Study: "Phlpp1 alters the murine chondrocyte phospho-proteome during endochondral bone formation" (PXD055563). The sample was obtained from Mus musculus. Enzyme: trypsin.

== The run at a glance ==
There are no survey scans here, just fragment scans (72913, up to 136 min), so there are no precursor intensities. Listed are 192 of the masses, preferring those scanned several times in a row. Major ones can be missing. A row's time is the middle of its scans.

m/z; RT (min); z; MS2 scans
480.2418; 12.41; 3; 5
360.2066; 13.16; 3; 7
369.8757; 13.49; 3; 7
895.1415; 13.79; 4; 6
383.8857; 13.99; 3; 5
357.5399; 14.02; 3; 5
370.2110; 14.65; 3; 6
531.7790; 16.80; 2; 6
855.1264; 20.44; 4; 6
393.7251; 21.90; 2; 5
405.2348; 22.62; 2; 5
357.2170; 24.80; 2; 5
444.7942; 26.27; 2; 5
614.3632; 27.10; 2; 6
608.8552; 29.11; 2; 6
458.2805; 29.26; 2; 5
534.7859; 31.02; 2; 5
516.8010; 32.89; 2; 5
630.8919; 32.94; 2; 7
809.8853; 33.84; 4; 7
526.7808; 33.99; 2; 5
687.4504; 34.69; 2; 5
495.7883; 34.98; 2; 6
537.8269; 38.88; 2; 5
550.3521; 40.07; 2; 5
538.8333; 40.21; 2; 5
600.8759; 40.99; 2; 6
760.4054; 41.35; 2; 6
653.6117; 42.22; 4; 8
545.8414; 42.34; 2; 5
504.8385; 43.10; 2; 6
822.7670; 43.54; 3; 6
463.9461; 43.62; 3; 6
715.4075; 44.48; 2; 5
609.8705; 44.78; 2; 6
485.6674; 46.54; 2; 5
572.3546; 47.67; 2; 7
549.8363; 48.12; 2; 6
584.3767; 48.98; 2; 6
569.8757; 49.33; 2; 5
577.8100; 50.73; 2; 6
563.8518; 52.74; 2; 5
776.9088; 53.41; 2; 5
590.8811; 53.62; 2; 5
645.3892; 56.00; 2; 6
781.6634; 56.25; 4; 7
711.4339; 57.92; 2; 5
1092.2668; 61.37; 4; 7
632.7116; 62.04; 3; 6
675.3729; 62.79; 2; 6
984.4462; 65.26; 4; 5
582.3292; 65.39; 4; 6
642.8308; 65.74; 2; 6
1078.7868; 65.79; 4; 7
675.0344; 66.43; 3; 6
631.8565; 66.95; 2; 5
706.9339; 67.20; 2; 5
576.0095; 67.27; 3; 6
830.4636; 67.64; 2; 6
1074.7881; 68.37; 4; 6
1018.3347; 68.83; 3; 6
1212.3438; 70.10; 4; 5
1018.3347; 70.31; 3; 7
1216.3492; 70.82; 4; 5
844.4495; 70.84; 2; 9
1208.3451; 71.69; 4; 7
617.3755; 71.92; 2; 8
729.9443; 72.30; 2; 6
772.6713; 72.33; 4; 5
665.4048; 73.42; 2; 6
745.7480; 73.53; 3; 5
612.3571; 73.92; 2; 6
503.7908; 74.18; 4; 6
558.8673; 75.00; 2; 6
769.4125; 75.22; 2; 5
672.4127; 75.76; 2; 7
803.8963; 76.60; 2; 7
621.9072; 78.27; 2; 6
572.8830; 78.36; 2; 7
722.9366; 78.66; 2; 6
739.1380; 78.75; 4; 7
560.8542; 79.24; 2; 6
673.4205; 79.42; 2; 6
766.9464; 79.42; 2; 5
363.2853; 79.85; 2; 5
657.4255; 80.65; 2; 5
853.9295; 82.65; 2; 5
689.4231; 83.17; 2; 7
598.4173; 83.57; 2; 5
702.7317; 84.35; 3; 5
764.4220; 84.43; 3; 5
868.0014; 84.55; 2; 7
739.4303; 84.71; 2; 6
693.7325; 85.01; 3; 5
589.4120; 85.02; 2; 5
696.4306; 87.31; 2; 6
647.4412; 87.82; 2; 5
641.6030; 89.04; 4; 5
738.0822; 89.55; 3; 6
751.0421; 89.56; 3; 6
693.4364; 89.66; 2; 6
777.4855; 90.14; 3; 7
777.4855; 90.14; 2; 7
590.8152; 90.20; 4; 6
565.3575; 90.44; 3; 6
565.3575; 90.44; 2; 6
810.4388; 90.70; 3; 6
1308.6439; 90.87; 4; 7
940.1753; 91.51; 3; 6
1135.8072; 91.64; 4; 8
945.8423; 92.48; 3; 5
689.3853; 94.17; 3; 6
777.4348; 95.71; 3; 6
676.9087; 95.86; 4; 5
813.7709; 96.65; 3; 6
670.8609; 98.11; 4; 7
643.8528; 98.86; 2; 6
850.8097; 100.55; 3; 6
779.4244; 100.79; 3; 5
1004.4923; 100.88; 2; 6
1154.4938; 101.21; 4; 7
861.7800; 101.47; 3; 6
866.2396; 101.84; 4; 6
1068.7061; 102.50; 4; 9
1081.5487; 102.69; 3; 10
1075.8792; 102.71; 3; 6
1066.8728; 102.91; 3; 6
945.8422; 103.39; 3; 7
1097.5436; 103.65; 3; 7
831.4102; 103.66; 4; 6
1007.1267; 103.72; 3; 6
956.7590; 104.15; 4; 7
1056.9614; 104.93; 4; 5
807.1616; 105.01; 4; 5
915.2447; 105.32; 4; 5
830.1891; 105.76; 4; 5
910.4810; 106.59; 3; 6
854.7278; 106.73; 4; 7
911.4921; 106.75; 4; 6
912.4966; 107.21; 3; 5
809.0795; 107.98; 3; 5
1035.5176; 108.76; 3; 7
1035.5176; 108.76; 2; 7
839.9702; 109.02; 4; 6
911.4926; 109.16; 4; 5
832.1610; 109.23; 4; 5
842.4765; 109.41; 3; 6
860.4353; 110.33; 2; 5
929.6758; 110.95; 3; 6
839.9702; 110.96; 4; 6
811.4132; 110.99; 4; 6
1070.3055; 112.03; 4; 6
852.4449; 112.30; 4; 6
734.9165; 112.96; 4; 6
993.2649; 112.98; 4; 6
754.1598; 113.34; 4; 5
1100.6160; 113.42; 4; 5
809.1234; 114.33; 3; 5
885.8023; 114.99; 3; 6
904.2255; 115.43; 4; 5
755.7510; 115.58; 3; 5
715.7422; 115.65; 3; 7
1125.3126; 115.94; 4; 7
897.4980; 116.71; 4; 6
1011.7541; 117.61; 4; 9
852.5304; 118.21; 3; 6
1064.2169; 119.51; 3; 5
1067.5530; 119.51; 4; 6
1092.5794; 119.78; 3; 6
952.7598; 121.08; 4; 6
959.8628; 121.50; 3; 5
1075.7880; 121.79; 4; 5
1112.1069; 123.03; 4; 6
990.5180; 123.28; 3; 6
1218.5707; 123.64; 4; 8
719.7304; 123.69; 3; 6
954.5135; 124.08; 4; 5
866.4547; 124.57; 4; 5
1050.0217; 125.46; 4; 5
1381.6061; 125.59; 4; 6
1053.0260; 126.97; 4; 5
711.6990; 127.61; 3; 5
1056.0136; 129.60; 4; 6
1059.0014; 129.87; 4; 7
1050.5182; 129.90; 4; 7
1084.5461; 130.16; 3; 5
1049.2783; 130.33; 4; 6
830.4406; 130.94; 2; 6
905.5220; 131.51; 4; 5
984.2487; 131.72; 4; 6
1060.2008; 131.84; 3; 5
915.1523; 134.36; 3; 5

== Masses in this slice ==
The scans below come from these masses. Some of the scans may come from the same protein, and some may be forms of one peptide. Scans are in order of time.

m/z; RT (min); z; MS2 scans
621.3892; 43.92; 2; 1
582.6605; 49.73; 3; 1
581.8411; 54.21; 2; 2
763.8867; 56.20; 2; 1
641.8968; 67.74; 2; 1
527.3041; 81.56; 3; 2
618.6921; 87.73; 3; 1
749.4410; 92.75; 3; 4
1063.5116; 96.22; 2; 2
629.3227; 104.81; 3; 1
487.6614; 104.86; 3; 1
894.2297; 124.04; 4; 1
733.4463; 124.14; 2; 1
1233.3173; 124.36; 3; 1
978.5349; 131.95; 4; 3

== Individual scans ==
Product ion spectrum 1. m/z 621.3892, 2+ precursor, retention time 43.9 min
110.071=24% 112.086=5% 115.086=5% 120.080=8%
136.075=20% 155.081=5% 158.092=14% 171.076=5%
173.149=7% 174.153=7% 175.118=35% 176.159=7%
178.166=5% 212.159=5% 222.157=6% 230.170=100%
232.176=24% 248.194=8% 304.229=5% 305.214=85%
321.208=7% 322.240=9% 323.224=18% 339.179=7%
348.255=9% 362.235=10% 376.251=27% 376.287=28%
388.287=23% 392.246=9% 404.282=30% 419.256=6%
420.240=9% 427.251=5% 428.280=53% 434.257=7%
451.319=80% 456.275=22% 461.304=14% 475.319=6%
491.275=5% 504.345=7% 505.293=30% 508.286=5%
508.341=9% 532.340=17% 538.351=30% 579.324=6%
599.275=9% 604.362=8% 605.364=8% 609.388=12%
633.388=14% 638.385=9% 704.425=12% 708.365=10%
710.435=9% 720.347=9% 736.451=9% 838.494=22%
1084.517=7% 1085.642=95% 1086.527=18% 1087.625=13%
Interpreted peaks: intact tag 305.214, y1 451.319, y2 538.351, b1 404.282, a1 376.287, y6 838.494, b3 532.340, b2 461.304, b4 633.388, b5 704.425, y3 609.388, y4 710.435, a3 504.345
Plausible peptides:
#1 [TMTpro]-VGATASK[TMTpro] | high, 99%
Protein: Mediator of RNA polymerase II transcription subunit 13 (Med13, Q5SWW4)

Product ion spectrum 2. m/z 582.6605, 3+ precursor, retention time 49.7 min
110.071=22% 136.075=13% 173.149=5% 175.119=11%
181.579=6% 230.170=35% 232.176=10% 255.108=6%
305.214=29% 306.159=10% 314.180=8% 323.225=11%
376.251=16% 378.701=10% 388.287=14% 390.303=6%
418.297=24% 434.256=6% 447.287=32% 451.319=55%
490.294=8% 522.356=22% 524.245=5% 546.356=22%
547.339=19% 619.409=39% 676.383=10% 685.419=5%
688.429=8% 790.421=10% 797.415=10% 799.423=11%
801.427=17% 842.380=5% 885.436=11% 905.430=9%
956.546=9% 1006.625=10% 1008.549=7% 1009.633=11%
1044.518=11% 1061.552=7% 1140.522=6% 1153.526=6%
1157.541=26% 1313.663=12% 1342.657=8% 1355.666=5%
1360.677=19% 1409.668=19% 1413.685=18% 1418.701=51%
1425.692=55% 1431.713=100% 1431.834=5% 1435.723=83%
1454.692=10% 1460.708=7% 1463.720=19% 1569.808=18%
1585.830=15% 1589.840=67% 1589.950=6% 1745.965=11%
Interpreted peaks: y1 451.319, intact tag 305.214, b1 418.297, y2 522.356, b2 547.339, immonium Y 136.075, prec 1745.965, b6-17 1044.518, b4 790.421, y5 956.546, b6 1061.552, a1 390.303, y3 685.419
Plausible peptides:
#1 [TMTpro]-LEQDRDYAK[TMTpro] | high, 99%
Protein: Serine/threonine-protein kinase 10 (Stk10, O55098)

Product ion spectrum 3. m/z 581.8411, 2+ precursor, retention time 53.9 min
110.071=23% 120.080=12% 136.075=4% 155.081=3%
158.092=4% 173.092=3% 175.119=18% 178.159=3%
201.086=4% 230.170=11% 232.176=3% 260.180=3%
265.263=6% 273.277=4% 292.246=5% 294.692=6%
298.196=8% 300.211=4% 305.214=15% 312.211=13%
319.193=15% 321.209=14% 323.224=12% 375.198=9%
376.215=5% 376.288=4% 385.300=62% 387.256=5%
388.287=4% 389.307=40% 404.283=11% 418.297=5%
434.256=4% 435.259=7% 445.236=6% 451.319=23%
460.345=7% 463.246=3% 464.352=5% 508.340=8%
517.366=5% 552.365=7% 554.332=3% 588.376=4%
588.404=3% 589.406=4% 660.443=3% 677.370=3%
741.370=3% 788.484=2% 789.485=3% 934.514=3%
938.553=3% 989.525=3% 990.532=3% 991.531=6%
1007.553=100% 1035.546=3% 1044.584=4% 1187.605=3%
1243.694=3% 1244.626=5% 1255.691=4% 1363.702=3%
Interpreted peaks: y1 175.119, intact tag 305.214, b1 404.283, y3 375.198, b2 517.366, a1 376.288, y1-17 158.092, b3 588.404, b5 788.484
Plausible peptides:
#1 [TMTpro]-VLAAEAER | fairly high, 90%
Protein: General transcription factor II-I (Gtf2i, Q9ESZ8)

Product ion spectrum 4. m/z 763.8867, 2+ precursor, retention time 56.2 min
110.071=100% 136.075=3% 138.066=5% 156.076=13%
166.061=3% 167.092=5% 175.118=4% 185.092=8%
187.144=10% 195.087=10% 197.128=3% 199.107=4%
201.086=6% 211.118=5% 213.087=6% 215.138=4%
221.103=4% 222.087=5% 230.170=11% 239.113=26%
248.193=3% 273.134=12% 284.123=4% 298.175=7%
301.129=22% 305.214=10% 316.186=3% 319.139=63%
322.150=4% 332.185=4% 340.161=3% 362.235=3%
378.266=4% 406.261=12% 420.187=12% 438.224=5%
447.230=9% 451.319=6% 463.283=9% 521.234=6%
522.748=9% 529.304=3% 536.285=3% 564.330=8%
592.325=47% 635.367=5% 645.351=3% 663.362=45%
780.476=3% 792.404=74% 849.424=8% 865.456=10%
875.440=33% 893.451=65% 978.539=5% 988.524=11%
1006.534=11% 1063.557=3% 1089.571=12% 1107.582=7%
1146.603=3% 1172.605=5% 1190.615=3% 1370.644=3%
Interpreted peaks: immonium H 110.071, b5 792.404, b6 893.451, y2 319.139, b3 592.325, b4 663.362, b6-18 875.440, TH internal 239.113, y2-18 301.129, b1 406.261, y3 420.187, b8-18 1089.571, b7 1006.534, b7-18 988.524, a6 865.456, TI-28 internal 187.144, intact tag 305.214, b2 463.283, a3 564.330, TIT-18 internal 298.175, b8 1107.582, y4 521.234, EA internal 201.086, TH-28 internal 211.118, a7 978.539, a4 635.367, TI internal 215.138, TTH-18 internal 322.150, a1 378.266, TH-18 internal 221.103, b9-18 1190.615, TI-18 internal 197.128, TIT internal 316.186, immonium Y 136.075, TTH internal 340.161, b4-18 645.351
Plausible peptides:
#1 [TMTpro]-TGEAETITTHY | high, 99%
Protein: ER lumen protein-retaining receptor 3 (Kdelr3, Q8R1L4) (or a close relative)

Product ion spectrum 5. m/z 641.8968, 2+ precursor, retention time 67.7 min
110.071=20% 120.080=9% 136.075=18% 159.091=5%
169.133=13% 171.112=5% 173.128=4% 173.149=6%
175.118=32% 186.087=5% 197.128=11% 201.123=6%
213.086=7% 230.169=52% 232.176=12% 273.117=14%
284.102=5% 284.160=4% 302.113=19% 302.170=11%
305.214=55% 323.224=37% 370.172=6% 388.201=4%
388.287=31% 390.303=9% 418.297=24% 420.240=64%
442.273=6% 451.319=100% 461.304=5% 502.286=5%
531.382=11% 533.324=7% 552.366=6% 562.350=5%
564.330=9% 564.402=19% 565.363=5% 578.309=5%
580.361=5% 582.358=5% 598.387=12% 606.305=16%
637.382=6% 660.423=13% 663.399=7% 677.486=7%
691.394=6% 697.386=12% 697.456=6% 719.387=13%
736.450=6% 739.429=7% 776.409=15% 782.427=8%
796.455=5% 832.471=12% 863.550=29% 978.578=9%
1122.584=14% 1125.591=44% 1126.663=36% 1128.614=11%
Interpreted peaks: y1 451.319, intact tag 305.214, y2 564.402, immonium Y 136.075, b4 606.305, b5 719.387, b6 832.471, y3 677.486, a5 691.394, a4 578.309
Plausible peptides:
#1 [Acetyl]-MLRYLLK[TMTpro] | very low, 30%
Protein: Roundabout homolog 3 (Robo3, Q9Z2I4), if the peptide is right

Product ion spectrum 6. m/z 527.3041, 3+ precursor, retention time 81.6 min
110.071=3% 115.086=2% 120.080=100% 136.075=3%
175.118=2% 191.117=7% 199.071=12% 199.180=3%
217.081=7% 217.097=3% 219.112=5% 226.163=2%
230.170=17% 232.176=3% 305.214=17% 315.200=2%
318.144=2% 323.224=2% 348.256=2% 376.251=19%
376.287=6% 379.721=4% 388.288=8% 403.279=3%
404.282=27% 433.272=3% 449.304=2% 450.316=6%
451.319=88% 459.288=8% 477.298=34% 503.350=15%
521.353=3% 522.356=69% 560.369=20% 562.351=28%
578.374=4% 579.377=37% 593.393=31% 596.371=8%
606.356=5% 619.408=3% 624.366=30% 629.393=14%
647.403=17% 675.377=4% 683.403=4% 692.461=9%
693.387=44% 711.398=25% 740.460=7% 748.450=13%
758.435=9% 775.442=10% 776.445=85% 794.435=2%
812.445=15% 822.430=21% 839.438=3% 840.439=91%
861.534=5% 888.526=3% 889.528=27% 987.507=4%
Interpreted peaks: immonium F 120.080, b5 840.439, y1 451.319, y2 522.356, b4-18 693.387, b2 477.298, y3 593.393, b3 624.366, b4 711.398, b5-18 822.430, b1 376.251, intact tag 305.214, a5 812.445, SE-18 internal 199.071, a3 596.371, b2-18 459.288, y4 740.460, FA-28 internal 191.117, SE internal 217.081, b3-18 606.356, FA internal 219.112, b6 987.507, a4 683.403, a1 348.256, a2 449.304, y1^2 226.163
Plausible peptides:
#1 [TMTpro]-ATFSEFAAK[TMTpro] | high, 99%
Protein: Transcription elongation regulator 1 (Tcerg1, Q8CGF7)
Probably mixed in: [TMTpro]-VVGSELIQK[TMTpro] (3+), giving b2 503.350, b3 560.369, y2 579.377, b4 647.403, y3 692.461, b5 776.445, b6 889.528

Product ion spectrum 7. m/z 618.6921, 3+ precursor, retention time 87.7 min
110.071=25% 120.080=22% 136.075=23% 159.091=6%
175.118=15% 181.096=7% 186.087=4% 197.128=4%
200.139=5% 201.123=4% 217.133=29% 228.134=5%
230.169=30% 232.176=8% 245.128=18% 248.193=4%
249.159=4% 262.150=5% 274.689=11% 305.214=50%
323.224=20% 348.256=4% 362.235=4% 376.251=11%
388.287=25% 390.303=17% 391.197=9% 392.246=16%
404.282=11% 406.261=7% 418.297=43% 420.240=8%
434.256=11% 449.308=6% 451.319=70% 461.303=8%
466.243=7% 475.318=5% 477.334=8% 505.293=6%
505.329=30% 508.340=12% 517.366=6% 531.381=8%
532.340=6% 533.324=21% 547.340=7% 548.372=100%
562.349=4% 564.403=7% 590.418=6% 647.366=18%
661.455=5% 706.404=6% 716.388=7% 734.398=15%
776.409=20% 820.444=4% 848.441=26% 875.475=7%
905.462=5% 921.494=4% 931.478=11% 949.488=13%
Interpreted peaks: y2 548.372, y1 451.319, intact tag 305.214, b1 418.297, a2 505.329, PF-28 internal 217.133, b5 848.441, immonium F 120.080, b2 533.324, PF internal 245.128, b3 647.366, a1 390.303, b4 734.398, b6 949.488, b6-18 931.478, y2^2 274.689, b4-18 716.388, a4 706.404, y3 661.455, a6 921.494, a5 820.444
Plausible peptides:
#1 [TMTpro]-IDNSNTPFLPK[TMTpro] | high, 99%
Protein: Exosome complex component 10 (Exosc10, P56960)

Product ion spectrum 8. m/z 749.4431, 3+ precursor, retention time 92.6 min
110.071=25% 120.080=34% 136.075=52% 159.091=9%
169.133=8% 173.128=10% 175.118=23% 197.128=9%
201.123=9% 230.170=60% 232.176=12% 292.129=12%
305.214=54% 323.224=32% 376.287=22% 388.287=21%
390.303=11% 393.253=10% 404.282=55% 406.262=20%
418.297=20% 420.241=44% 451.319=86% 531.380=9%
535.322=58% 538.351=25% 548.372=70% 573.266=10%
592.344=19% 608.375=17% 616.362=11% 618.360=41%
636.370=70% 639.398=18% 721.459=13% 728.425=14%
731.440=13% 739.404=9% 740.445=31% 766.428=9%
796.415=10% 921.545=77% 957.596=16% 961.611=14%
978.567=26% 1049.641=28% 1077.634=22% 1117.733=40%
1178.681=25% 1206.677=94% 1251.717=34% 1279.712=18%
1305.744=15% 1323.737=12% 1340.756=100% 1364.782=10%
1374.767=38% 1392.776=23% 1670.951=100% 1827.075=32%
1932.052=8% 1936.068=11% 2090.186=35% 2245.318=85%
Interpreted peaks: b8 1206.677, y1 451.319, b5 921.545, intact tag 305.214, b10-18 1374.767, immonium F 120.080, y4 740.445, a7 1049.641, b6 978.567, a8 1178.681, y2 538.351, b10 1392.776, b7 1077.634, y3 639.398, b9 1305.744, a10 1364.782
Plausible peptides:
#1 [TMTpro]-RFVVDGVEVSITTSK[TMTpro] with an M+1 precursor | high, 99%
Protein: Serine/threonine-protein kinase 10 (Stk10, O55098)

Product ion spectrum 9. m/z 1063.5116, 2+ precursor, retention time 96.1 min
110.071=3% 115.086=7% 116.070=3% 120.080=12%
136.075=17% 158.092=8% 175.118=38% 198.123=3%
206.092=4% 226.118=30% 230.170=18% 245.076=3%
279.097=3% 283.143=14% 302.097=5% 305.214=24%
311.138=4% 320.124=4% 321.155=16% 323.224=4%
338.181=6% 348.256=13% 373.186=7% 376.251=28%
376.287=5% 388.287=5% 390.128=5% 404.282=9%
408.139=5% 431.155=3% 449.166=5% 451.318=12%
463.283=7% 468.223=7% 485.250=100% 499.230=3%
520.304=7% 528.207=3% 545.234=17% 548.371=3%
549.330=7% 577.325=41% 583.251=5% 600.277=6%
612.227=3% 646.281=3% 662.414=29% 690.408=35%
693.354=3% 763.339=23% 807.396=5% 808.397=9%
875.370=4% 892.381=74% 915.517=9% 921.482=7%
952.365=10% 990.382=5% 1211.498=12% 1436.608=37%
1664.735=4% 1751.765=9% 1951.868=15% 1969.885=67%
Interpreted peaks: y3 485.250, y6 892.381, b4 577.325, y1 175.118, y11 1436.608, b5 690.408, PQ internal 226.118, a5 662.414, b1 376.251, intact tag 305.214, y5 763.339, immonium Y 136.075, PQFGD internal 545.234, y2-17 321.155, FY-28 internal 283.143, a1 348.256, immonium F 120.080, y9 1211.498, b7 915.517, y1-17 158.092, b3 520.304, b2 463.283, PQF internal 373.186, a4 549.330, y3-17 468.223, y2 338.181, y4 600.277, y7-17 990.382, GDE internal 302.097, DEY-18 internal 390.128, FGDE internal 449.166, y4-17 583.251, DEY internal 408.139, FGD internal 320.124, FY internal 311.138, PQ-28 internal 198.123, DE internal 245.076, YD internal 279.097
Plausible peptides:
#1 [TMTpro]-ASGGLPQFGDEYDFYR | high, 99%
Protein: Exosome complex component 10 (Exosc10, P56960)

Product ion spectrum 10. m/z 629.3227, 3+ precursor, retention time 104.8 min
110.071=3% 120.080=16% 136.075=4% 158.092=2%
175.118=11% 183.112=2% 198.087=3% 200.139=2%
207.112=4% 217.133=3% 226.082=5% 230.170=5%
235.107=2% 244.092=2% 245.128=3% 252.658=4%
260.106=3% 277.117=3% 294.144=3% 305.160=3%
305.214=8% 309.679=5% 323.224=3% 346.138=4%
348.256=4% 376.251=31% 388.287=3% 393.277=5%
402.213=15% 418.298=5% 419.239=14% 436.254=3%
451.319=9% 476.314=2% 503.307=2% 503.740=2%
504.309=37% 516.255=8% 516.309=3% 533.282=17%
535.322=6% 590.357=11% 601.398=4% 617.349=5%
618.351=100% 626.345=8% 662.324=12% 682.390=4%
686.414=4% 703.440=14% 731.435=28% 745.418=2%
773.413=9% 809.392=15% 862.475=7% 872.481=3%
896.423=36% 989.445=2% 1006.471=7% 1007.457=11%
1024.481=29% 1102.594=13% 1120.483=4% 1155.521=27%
Interpreted peaks: b3 618.351, b2 504.309, y7 896.423, b1 376.251, y8 1024.481, b4 731.435, y9 1155.521, y4 533.282, immonium F 120.080, y3-17 402.213, y6 809.392, y3 419.239, a4 703.440, y5 662.324, a3 590.357, y1 175.118, y8-17 1007.457, intact tag 305.214, y4-17 516.255, y8-18 1006.471, b5 862.475, EN-18 internal 226.082, SF-28 internal 207.112, a1 348.256, PF-28 internal 217.133, y2-17 305.160, MQ internal 260.106, PF internal 245.128, FE internal 277.117, a2 476.314, SF internal 235.107, EN internal 244.092, y8-18^2 503.740, y1-17 158.092
Plausible peptides:
#1 [TMTpro]-AQNIMQSFENPFR | high, 99%
Protein: Exosome complex component 10 (Exosc10, P56960)

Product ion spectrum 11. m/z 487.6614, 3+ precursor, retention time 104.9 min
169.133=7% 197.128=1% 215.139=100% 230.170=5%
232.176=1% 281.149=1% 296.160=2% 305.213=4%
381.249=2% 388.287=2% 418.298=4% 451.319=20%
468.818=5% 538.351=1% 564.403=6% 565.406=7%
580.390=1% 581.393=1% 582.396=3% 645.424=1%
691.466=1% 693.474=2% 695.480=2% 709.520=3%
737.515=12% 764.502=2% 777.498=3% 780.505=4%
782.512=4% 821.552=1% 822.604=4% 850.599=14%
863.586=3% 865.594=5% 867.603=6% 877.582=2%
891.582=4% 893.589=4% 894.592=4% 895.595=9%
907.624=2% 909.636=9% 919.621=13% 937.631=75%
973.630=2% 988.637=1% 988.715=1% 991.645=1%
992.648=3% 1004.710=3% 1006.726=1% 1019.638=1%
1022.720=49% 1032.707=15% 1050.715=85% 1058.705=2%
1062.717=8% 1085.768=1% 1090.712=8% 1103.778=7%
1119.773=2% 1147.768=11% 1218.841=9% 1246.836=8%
Interpreted peaks: y2 215.139, b4 1050.715, b3 937.631, a4 1022.720, b4-18 1032.707, b2 850.599, b3-18 919.621, b1 737.515, b5 1147.768, a3 909.636, a6 1218.841, b6 1246.836, intact tag 305.213, a2 822.604, a1 709.520, a5 1119.773, y2-18 197.128
Plausible peptides:
#1 [TMTpro]-K[TMTpro]LSLPVPV | high, 98%
Protein: ER lumen protein-retaining receptor 3 (Kdelr3, Q8R1L4)

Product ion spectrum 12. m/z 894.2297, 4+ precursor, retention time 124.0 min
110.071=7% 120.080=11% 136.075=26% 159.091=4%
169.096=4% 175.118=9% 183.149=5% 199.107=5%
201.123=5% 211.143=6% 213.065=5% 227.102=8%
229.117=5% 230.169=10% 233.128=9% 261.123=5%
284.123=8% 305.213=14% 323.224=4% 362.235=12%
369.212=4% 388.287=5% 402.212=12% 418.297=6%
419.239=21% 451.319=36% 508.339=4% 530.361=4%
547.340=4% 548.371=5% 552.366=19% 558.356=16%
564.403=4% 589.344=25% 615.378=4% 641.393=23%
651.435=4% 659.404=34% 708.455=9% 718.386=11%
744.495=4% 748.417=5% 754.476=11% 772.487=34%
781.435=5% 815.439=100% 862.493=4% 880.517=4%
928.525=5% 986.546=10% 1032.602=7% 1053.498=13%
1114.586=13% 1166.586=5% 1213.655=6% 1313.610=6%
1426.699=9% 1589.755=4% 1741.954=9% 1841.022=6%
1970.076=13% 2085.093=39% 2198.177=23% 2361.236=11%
Interpreted peaks: y7 815.439, b16 2085.093, b5 772.487, b4 659.404, immonium Y 136.075, y5 589.344, b4-18 641.393, b17 2198.177, y3 419.239, b3 558.356, intact tag 305.213, y10 1114.586, b15 1970.076, y3-17 402.212, b1 362.235, immonium F 120.080, y6 718.386, b18 2361.236, b5-18 754.476, y1 175.118, PY-28 internal 233.128, b13 1741.954, PEG internal 284.123, PE internal 227.102, b7 1032.602, immonium H 110.071, IP internal 211.143, b14 1841.022, y11 1213.655, VE internal 229.117, VT internal 201.123, PY internal 261.123, PE-28 internal 199.107, y20^2 1166.586, y8 928.525, IP-28 internal 183.149, a3 530.361, a5 744.495
Plausible peptides:
#1 [TMTpro]-GPVTIPYPLFQSHVEDLYVEGLPEGIPFR | high, 99%
Protein: General transcription factor II-I (Gtf2i, Q9ESZ8)

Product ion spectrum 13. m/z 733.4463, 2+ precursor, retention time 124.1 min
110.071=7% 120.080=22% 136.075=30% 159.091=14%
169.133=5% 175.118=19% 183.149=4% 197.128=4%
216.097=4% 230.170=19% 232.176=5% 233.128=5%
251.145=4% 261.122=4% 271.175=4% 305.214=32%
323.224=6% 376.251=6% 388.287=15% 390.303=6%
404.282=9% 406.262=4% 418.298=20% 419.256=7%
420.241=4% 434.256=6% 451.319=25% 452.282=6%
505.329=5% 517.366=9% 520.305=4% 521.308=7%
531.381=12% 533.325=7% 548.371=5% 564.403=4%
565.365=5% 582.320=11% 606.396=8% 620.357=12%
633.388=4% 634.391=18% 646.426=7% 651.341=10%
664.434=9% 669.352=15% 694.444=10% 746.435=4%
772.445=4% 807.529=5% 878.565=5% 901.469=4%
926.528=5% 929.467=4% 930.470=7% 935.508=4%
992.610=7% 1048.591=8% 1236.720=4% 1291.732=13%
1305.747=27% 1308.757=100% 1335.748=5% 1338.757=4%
Interpreted peaks: intact tag 305.214, immonium Y 136.075, b1 418.298, y1 175.118, immonium W 159.091, b2 531.381, b3 694.444, y8 1048.591, b6 992.610, a1 390.303, b4 807.529, b5 878.565, y2-17 271.175, y7 935.508, y6 772.445
Plausible peptides:
#1 [TMTpro]-LLYLANWIR | high, 99%
Protein: ER lumen protein-retaining receptor 3 (Kdelr3, Q8R1L4)

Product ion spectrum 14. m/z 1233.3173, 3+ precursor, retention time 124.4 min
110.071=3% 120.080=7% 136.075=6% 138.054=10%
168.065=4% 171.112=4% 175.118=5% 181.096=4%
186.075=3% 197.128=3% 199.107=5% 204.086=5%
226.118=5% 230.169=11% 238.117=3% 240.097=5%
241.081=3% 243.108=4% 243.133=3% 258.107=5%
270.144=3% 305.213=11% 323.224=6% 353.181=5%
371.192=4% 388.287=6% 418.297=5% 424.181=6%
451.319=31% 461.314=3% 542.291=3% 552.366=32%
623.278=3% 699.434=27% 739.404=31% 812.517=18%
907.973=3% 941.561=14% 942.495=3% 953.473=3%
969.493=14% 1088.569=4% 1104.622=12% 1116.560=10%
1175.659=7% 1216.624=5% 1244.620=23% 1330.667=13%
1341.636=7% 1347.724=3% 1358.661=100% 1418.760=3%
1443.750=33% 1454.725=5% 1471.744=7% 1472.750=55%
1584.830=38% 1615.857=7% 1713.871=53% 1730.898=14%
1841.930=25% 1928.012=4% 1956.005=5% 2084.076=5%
Interpreted peaks: b8 1358.661, b11 1713.871, b10 1584.830, a9 1443.750, y2 552.366, y1 451.319, b3 739.404, y3 699.434, b12 1841.930, b7 1244.620, y4 812.517, y5 941.561, b5 969.493, a8 1330.667, y6 1104.622, intact tag 305.213, b6 1116.560, y12 1615.857, b9 1471.744, y7 1175.659, b8-17 1341.636, immonium F 120.080, immonium Y 136.075, b9-17 1454.725, LEQ-18 internal 353.181, EQ internal 258.107, a7 1216.624, QP internal 226.118, PT internal 199.107, EQ-18 internal 240.097, PT-28 internal 171.112, PT-18 internal 181.096, LEQ internal 371.192, a6 1088.569, QN internal 243.108, PTA internal 270.144, b1 461.314, LE internal 243.133
Plausible peptides:
#1 [TMTpro]-RYDTEFQNLLEQLQPTAGNAYELFTK[TMTpro] | high, 99%
Protein: Bcl-2 homologous antagonist/killer (Bak1, O08734)

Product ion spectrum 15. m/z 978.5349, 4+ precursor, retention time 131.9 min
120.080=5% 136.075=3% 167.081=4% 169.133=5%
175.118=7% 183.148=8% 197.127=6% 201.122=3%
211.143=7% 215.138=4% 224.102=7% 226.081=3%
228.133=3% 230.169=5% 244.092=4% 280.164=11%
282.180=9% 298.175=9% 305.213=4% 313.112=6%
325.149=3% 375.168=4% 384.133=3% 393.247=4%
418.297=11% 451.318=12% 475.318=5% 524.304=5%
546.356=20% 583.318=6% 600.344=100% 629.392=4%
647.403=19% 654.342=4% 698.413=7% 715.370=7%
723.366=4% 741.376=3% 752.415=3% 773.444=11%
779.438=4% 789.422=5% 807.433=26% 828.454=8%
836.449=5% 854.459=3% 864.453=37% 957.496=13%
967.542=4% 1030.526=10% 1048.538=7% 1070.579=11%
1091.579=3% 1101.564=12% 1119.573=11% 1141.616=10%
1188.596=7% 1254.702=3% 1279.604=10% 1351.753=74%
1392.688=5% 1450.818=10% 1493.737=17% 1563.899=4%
Interpreted peaks: y5 600.344, y12 1351.753, b6 864.453, b5 807.433, b3 546.356, b4 647.403, b12 1493.737, y8 957.496, b9-18 1101.564, TPV-18 internal 280.164, y14-18^2 773.444, b1 418.297, b9 1119.573, y9 1070.579, y13 1450.818, y10 1141.616, b8-18 1030.526, b10 1279.604, TPV internal 298.175, PLA internal 282.180, y7 828.454, PL-28 internal 183.148, y1 175.118, PL internal 211.143, b8 1048.538, y6 715.370, PV internal 197.127, y5-17 583.318, PLALE internal 524.304, b11 1392.688, b5-18 789.422, b2 475.318, PV-28 internal 169.133, C[Carbamidomethyl]IT internal 375.168, PVTINE internal 654.342, intact tag 305.213, y14 1563.899, b4-18 629.392, NE internal 244.092, IT internal 215.138, a5 779.438, a9 1091.579, VT internal 201.122, y11 1254.702, IN internal 228.133, NE-18 internal 226.081
Plausible peptides:
#1 [TMTpro]-LGATC[Carbamidomethyl]GPSAC[Carbamidomethyl]ITPVTINESLLVPLALEIDPTVQR with an M+1 precursor | fairly high, 95%

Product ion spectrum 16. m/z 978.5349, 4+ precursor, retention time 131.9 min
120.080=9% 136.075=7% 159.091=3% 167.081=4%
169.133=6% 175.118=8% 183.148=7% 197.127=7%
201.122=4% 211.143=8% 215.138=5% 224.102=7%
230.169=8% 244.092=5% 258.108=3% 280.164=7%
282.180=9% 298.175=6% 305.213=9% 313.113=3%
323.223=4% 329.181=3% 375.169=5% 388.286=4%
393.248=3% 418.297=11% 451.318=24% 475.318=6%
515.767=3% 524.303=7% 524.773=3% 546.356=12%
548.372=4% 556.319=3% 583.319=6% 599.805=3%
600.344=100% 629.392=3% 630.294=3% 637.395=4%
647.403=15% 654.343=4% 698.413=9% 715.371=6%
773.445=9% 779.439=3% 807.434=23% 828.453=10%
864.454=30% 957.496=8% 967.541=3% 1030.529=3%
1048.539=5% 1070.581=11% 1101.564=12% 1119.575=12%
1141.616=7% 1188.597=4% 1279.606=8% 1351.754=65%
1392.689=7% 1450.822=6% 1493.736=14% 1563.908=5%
Interpreted peaks: y5 600.344, y12 1351.754, b6 864.454, b5 807.434, b4 647.403, b12 1493.736, b3 546.356, b9-18 1101.564, b9 1119.575, y9 1070.581, b1 418.297, y7 828.453, PLA internal 282.180, y14-18^2 773.445, intact tag 305.213, PL internal 211.143, y1 175.118, y8 957.496, b10 1279.606, PV internal 197.127, b11 1392.689, PLALE internal 524.303, y10 1141.616, TPV-18 internal 280.164, PL-28 internal 183.148, y5-17 583.319, PV-28 internal 169.133, y13 1450.822, TPV internal 298.175, b2 475.318, y6 715.371, b8 1048.539, NE internal 244.092, y14 1563.908, IT internal 215.138, C[Carbamidomethyl]IT internal 375.169, PVTINE internal 654.343, VT internal 201.122, a5 779.439, b4-18 629.392, b8-18 1030.529, PSAC[Carbamidomethyl]IT internal 630.294, TIN internal 329.181
Plausible peptides:
#1 [TMTpro]-LGATC[Carbamidomethyl]GPSAC[Carbamidomethyl]ITPVTINESLLVPLALEIDPTVQR with an M+1 precursor | fairly high, 95%

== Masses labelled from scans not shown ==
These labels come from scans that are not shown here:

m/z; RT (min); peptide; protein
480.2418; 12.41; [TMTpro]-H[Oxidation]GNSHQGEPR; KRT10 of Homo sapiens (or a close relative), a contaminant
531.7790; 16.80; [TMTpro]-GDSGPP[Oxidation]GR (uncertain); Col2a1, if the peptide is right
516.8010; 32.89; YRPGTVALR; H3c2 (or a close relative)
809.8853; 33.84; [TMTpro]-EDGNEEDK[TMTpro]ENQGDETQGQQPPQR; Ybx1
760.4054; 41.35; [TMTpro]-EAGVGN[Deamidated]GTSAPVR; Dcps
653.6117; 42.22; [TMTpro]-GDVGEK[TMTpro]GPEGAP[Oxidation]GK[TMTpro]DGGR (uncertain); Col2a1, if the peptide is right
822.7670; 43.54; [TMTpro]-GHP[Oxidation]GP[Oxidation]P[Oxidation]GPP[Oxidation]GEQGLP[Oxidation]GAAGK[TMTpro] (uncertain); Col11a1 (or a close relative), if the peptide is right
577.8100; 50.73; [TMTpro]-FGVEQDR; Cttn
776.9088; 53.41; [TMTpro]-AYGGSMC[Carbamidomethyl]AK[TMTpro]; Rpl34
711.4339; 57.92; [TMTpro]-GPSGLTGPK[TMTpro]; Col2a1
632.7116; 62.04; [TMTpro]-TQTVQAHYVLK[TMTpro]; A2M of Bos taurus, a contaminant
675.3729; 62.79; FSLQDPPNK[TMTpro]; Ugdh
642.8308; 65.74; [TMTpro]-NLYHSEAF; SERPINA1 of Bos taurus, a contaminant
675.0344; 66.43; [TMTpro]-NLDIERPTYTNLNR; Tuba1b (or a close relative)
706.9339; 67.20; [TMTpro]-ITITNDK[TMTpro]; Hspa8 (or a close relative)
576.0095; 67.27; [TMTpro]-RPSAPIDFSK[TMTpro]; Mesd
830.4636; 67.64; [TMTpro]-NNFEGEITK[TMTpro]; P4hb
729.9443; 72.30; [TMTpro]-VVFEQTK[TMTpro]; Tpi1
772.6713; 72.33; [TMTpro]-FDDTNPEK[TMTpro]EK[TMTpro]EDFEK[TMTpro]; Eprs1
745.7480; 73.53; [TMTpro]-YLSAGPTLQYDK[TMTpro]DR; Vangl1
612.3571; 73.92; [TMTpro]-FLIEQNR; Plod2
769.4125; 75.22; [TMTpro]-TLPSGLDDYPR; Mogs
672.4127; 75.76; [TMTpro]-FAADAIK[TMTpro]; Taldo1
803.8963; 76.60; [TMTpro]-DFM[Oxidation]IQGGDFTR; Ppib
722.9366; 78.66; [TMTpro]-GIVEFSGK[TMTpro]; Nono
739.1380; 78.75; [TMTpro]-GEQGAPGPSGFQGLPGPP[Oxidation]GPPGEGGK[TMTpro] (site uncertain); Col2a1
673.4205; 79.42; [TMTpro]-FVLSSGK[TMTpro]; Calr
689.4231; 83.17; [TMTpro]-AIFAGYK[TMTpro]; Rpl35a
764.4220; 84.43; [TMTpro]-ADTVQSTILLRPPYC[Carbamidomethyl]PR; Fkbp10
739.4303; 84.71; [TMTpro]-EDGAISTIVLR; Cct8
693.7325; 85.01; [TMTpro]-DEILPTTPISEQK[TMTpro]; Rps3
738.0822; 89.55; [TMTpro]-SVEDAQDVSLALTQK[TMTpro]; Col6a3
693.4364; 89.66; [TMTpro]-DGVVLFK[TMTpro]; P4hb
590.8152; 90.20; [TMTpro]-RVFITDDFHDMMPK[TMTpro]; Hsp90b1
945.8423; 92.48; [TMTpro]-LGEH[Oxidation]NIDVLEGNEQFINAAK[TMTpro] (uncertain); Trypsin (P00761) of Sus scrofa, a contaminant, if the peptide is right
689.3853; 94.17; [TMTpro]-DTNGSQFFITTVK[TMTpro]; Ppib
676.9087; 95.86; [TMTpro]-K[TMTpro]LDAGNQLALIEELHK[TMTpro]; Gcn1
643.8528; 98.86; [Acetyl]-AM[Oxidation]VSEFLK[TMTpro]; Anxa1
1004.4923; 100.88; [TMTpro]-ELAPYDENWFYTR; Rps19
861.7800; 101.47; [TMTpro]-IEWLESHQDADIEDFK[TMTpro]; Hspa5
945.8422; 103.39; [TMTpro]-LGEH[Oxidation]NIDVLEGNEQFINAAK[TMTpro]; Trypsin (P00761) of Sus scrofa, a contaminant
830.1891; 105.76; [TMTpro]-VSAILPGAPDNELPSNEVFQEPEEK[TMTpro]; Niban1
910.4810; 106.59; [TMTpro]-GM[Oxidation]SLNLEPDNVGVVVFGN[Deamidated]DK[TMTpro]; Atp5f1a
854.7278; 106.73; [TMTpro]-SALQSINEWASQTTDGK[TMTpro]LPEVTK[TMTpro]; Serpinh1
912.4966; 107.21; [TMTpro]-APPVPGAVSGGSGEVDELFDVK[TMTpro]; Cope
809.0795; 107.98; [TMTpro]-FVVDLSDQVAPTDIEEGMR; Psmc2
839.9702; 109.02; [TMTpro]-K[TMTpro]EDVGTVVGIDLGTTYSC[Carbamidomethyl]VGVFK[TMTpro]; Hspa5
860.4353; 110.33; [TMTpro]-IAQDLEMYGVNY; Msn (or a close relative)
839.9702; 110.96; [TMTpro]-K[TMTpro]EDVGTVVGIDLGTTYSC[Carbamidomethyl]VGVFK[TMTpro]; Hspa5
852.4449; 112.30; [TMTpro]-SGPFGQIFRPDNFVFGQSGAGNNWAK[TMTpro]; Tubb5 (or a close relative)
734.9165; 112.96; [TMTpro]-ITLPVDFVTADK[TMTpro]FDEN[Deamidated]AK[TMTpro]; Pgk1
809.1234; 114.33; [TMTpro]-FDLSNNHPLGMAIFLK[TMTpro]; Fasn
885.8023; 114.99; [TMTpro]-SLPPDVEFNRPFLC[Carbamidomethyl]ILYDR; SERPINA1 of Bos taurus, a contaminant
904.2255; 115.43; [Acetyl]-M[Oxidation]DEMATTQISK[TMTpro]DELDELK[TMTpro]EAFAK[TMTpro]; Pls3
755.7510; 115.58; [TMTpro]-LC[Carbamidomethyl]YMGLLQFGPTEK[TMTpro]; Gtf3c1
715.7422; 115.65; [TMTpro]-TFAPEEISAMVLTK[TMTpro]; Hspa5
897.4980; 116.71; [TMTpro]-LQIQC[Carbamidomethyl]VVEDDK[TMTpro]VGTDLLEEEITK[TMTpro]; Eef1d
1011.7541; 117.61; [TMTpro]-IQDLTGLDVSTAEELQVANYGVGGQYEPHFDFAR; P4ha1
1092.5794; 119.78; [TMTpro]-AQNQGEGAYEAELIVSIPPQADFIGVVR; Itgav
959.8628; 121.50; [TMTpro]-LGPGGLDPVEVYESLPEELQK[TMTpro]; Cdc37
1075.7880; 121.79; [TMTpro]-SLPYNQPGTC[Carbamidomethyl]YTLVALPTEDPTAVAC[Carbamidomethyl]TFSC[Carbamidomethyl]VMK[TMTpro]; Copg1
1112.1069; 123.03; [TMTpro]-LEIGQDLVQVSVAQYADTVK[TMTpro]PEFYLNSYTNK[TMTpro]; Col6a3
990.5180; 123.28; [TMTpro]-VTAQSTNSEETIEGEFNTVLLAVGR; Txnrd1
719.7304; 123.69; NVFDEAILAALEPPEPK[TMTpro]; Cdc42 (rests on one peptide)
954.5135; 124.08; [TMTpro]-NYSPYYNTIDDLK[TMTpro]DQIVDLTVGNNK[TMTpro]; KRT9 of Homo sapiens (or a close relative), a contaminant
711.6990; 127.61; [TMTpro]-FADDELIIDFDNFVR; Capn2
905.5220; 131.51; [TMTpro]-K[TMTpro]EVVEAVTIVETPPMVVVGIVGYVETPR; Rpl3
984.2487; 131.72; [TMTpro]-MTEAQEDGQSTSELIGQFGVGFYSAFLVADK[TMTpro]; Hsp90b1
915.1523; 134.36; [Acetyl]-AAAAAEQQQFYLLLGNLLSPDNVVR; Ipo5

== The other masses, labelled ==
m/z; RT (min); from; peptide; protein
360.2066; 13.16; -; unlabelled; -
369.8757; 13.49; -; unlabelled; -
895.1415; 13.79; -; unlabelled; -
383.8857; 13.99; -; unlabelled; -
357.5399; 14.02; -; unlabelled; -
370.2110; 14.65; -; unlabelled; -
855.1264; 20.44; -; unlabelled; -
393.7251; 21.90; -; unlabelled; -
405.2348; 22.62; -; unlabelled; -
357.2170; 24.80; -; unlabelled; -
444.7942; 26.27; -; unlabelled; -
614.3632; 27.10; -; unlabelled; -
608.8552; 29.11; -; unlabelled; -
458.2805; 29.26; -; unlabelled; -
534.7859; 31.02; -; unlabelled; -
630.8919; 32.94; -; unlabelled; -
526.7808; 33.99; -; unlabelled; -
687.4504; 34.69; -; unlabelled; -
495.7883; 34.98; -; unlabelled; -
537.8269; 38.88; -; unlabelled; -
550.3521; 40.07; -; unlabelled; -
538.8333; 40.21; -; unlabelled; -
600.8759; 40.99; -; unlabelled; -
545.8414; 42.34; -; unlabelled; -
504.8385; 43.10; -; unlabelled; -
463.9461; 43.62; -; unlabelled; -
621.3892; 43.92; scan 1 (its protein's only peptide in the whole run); [TMTpro]-VGATASK[TMTpro]; Med13 (rests on one peptide)
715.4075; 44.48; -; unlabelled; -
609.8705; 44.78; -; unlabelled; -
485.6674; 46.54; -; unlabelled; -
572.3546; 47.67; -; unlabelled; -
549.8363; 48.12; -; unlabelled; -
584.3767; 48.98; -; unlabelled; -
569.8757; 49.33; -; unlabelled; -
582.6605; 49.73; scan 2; [TMTpro]-LEQDRDYAK[TMTpro]; Stk10
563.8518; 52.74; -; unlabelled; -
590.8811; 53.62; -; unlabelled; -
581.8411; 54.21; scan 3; [TMTpro]-VLAAEAER; Gtf2i
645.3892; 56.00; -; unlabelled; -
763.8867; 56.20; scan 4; [TMTpro]-TGEAETITTHY; Kdelr3 (or a close relative)
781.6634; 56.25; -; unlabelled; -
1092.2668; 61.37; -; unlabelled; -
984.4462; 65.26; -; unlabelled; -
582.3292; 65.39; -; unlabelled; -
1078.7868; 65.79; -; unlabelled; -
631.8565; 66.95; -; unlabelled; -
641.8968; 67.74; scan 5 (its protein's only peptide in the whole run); [Acetyl]-MLRYLLK[TMTpro] (only a guess); Robo3, if the peptide is right (rests on one peptide)
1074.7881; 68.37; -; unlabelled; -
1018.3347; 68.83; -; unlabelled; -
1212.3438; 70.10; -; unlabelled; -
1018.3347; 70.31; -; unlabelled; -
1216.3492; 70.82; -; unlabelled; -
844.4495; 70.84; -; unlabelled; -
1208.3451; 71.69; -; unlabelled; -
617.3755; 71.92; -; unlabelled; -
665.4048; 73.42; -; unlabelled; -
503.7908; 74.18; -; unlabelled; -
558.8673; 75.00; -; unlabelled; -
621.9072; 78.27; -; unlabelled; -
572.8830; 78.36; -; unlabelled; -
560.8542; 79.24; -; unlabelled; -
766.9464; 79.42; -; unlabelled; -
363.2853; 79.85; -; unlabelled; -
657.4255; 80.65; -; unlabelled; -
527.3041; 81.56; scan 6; [TMTpro]-ATFSEFAAK[TMTpro]; Tcerg1
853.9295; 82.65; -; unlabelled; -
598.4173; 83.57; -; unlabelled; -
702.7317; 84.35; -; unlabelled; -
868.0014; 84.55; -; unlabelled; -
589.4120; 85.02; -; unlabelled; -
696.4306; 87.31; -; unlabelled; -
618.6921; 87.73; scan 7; [TMTpro]-IDNSNTPFLPK[TMTpro]; Exosc10
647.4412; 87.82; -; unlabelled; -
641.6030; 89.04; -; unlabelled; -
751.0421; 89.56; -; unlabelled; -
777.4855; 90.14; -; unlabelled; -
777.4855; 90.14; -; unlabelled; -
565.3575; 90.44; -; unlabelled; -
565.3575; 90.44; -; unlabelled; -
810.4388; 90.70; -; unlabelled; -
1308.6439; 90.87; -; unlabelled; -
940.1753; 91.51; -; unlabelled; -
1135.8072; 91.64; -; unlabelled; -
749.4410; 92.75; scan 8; [TMTpro]-RFVVDGVEVSITTSK[TMTpro] with an M+1 precursor; Stk10
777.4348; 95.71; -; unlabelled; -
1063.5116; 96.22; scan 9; [TMTpro]-ASGGLPQFGDEYDFYR; Exosc10
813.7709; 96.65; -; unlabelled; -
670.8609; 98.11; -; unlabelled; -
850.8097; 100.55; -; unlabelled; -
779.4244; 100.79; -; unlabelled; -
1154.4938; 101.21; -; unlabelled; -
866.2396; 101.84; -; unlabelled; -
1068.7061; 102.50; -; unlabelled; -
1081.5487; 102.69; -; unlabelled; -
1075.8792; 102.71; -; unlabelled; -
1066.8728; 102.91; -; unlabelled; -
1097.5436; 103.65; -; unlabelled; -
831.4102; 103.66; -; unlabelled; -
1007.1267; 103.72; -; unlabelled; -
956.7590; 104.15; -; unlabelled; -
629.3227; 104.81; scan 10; [TMTpro]-AQNIMQSFENPFR; Exosc10
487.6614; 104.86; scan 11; [TMTpro]-K[TMTpro]LSLPVPV; Kdelr3
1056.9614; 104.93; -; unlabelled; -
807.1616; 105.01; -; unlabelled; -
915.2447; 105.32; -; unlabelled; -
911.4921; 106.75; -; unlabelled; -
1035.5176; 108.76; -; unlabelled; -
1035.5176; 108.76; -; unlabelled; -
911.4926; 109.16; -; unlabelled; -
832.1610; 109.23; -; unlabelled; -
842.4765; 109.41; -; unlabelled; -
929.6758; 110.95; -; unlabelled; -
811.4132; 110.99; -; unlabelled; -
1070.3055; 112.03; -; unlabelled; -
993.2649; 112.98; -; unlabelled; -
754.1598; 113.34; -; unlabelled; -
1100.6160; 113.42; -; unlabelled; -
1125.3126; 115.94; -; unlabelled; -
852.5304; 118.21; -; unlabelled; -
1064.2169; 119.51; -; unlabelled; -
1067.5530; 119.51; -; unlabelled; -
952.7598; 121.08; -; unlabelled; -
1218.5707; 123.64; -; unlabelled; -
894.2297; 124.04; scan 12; [TMTpro]-GPVTIPYPLFQSHVEDLYVEGLPEGIPFR; Gtf2i
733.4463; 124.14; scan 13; [TMTpro]-LLYLANWIR; Kdelr3
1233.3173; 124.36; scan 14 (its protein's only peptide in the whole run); [TMTpro]-RYDTEFQNLLEQLQPTAGNAYELFTK[TMTpro]; Bak1 (rests on one peptide)
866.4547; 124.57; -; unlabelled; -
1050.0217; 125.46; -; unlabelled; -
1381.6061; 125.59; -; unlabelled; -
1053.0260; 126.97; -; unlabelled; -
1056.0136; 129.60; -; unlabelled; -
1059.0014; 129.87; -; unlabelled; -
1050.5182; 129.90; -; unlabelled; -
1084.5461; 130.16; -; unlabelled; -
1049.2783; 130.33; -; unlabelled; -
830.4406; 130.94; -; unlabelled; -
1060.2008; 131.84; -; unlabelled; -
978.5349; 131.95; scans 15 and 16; [TMTpro]-LGATC[Carbamidomethyl]GPSAC[Carbamidomethyl]ITPVTINESLLVPLALEIDPTVQR with an M+1 precursor; -

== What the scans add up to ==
- Scans 2 and 8: 2 peptides of Serine/threonine-protein kinase 10 (Stk10, O55098). These scans cover residues 531-545 and 643-651 of its 966 residues.
- Scans 3 and 12: 2 peptides of General transcription factor II-I (Gtf2i, Q9ESZ8). These scans cover residues 199-206 and 381-409 of its 998 residues.
- Scans 4, 11 and 13: 3 peptides of ER lumen protein-retaining receptor 3 (Kdelr3, Q8R1L4). These scans cover residues 141-151, 160-168 and 207-214 of its 214 residues. 1 of the peptides could also come from a close relative.
- Scans 7, 9 and 10: 3 peptides of Exosome complex component 10 (Exosc10, P56960). These scans cover residues 49-64, 191-201 and 681-693 of its 887 residues.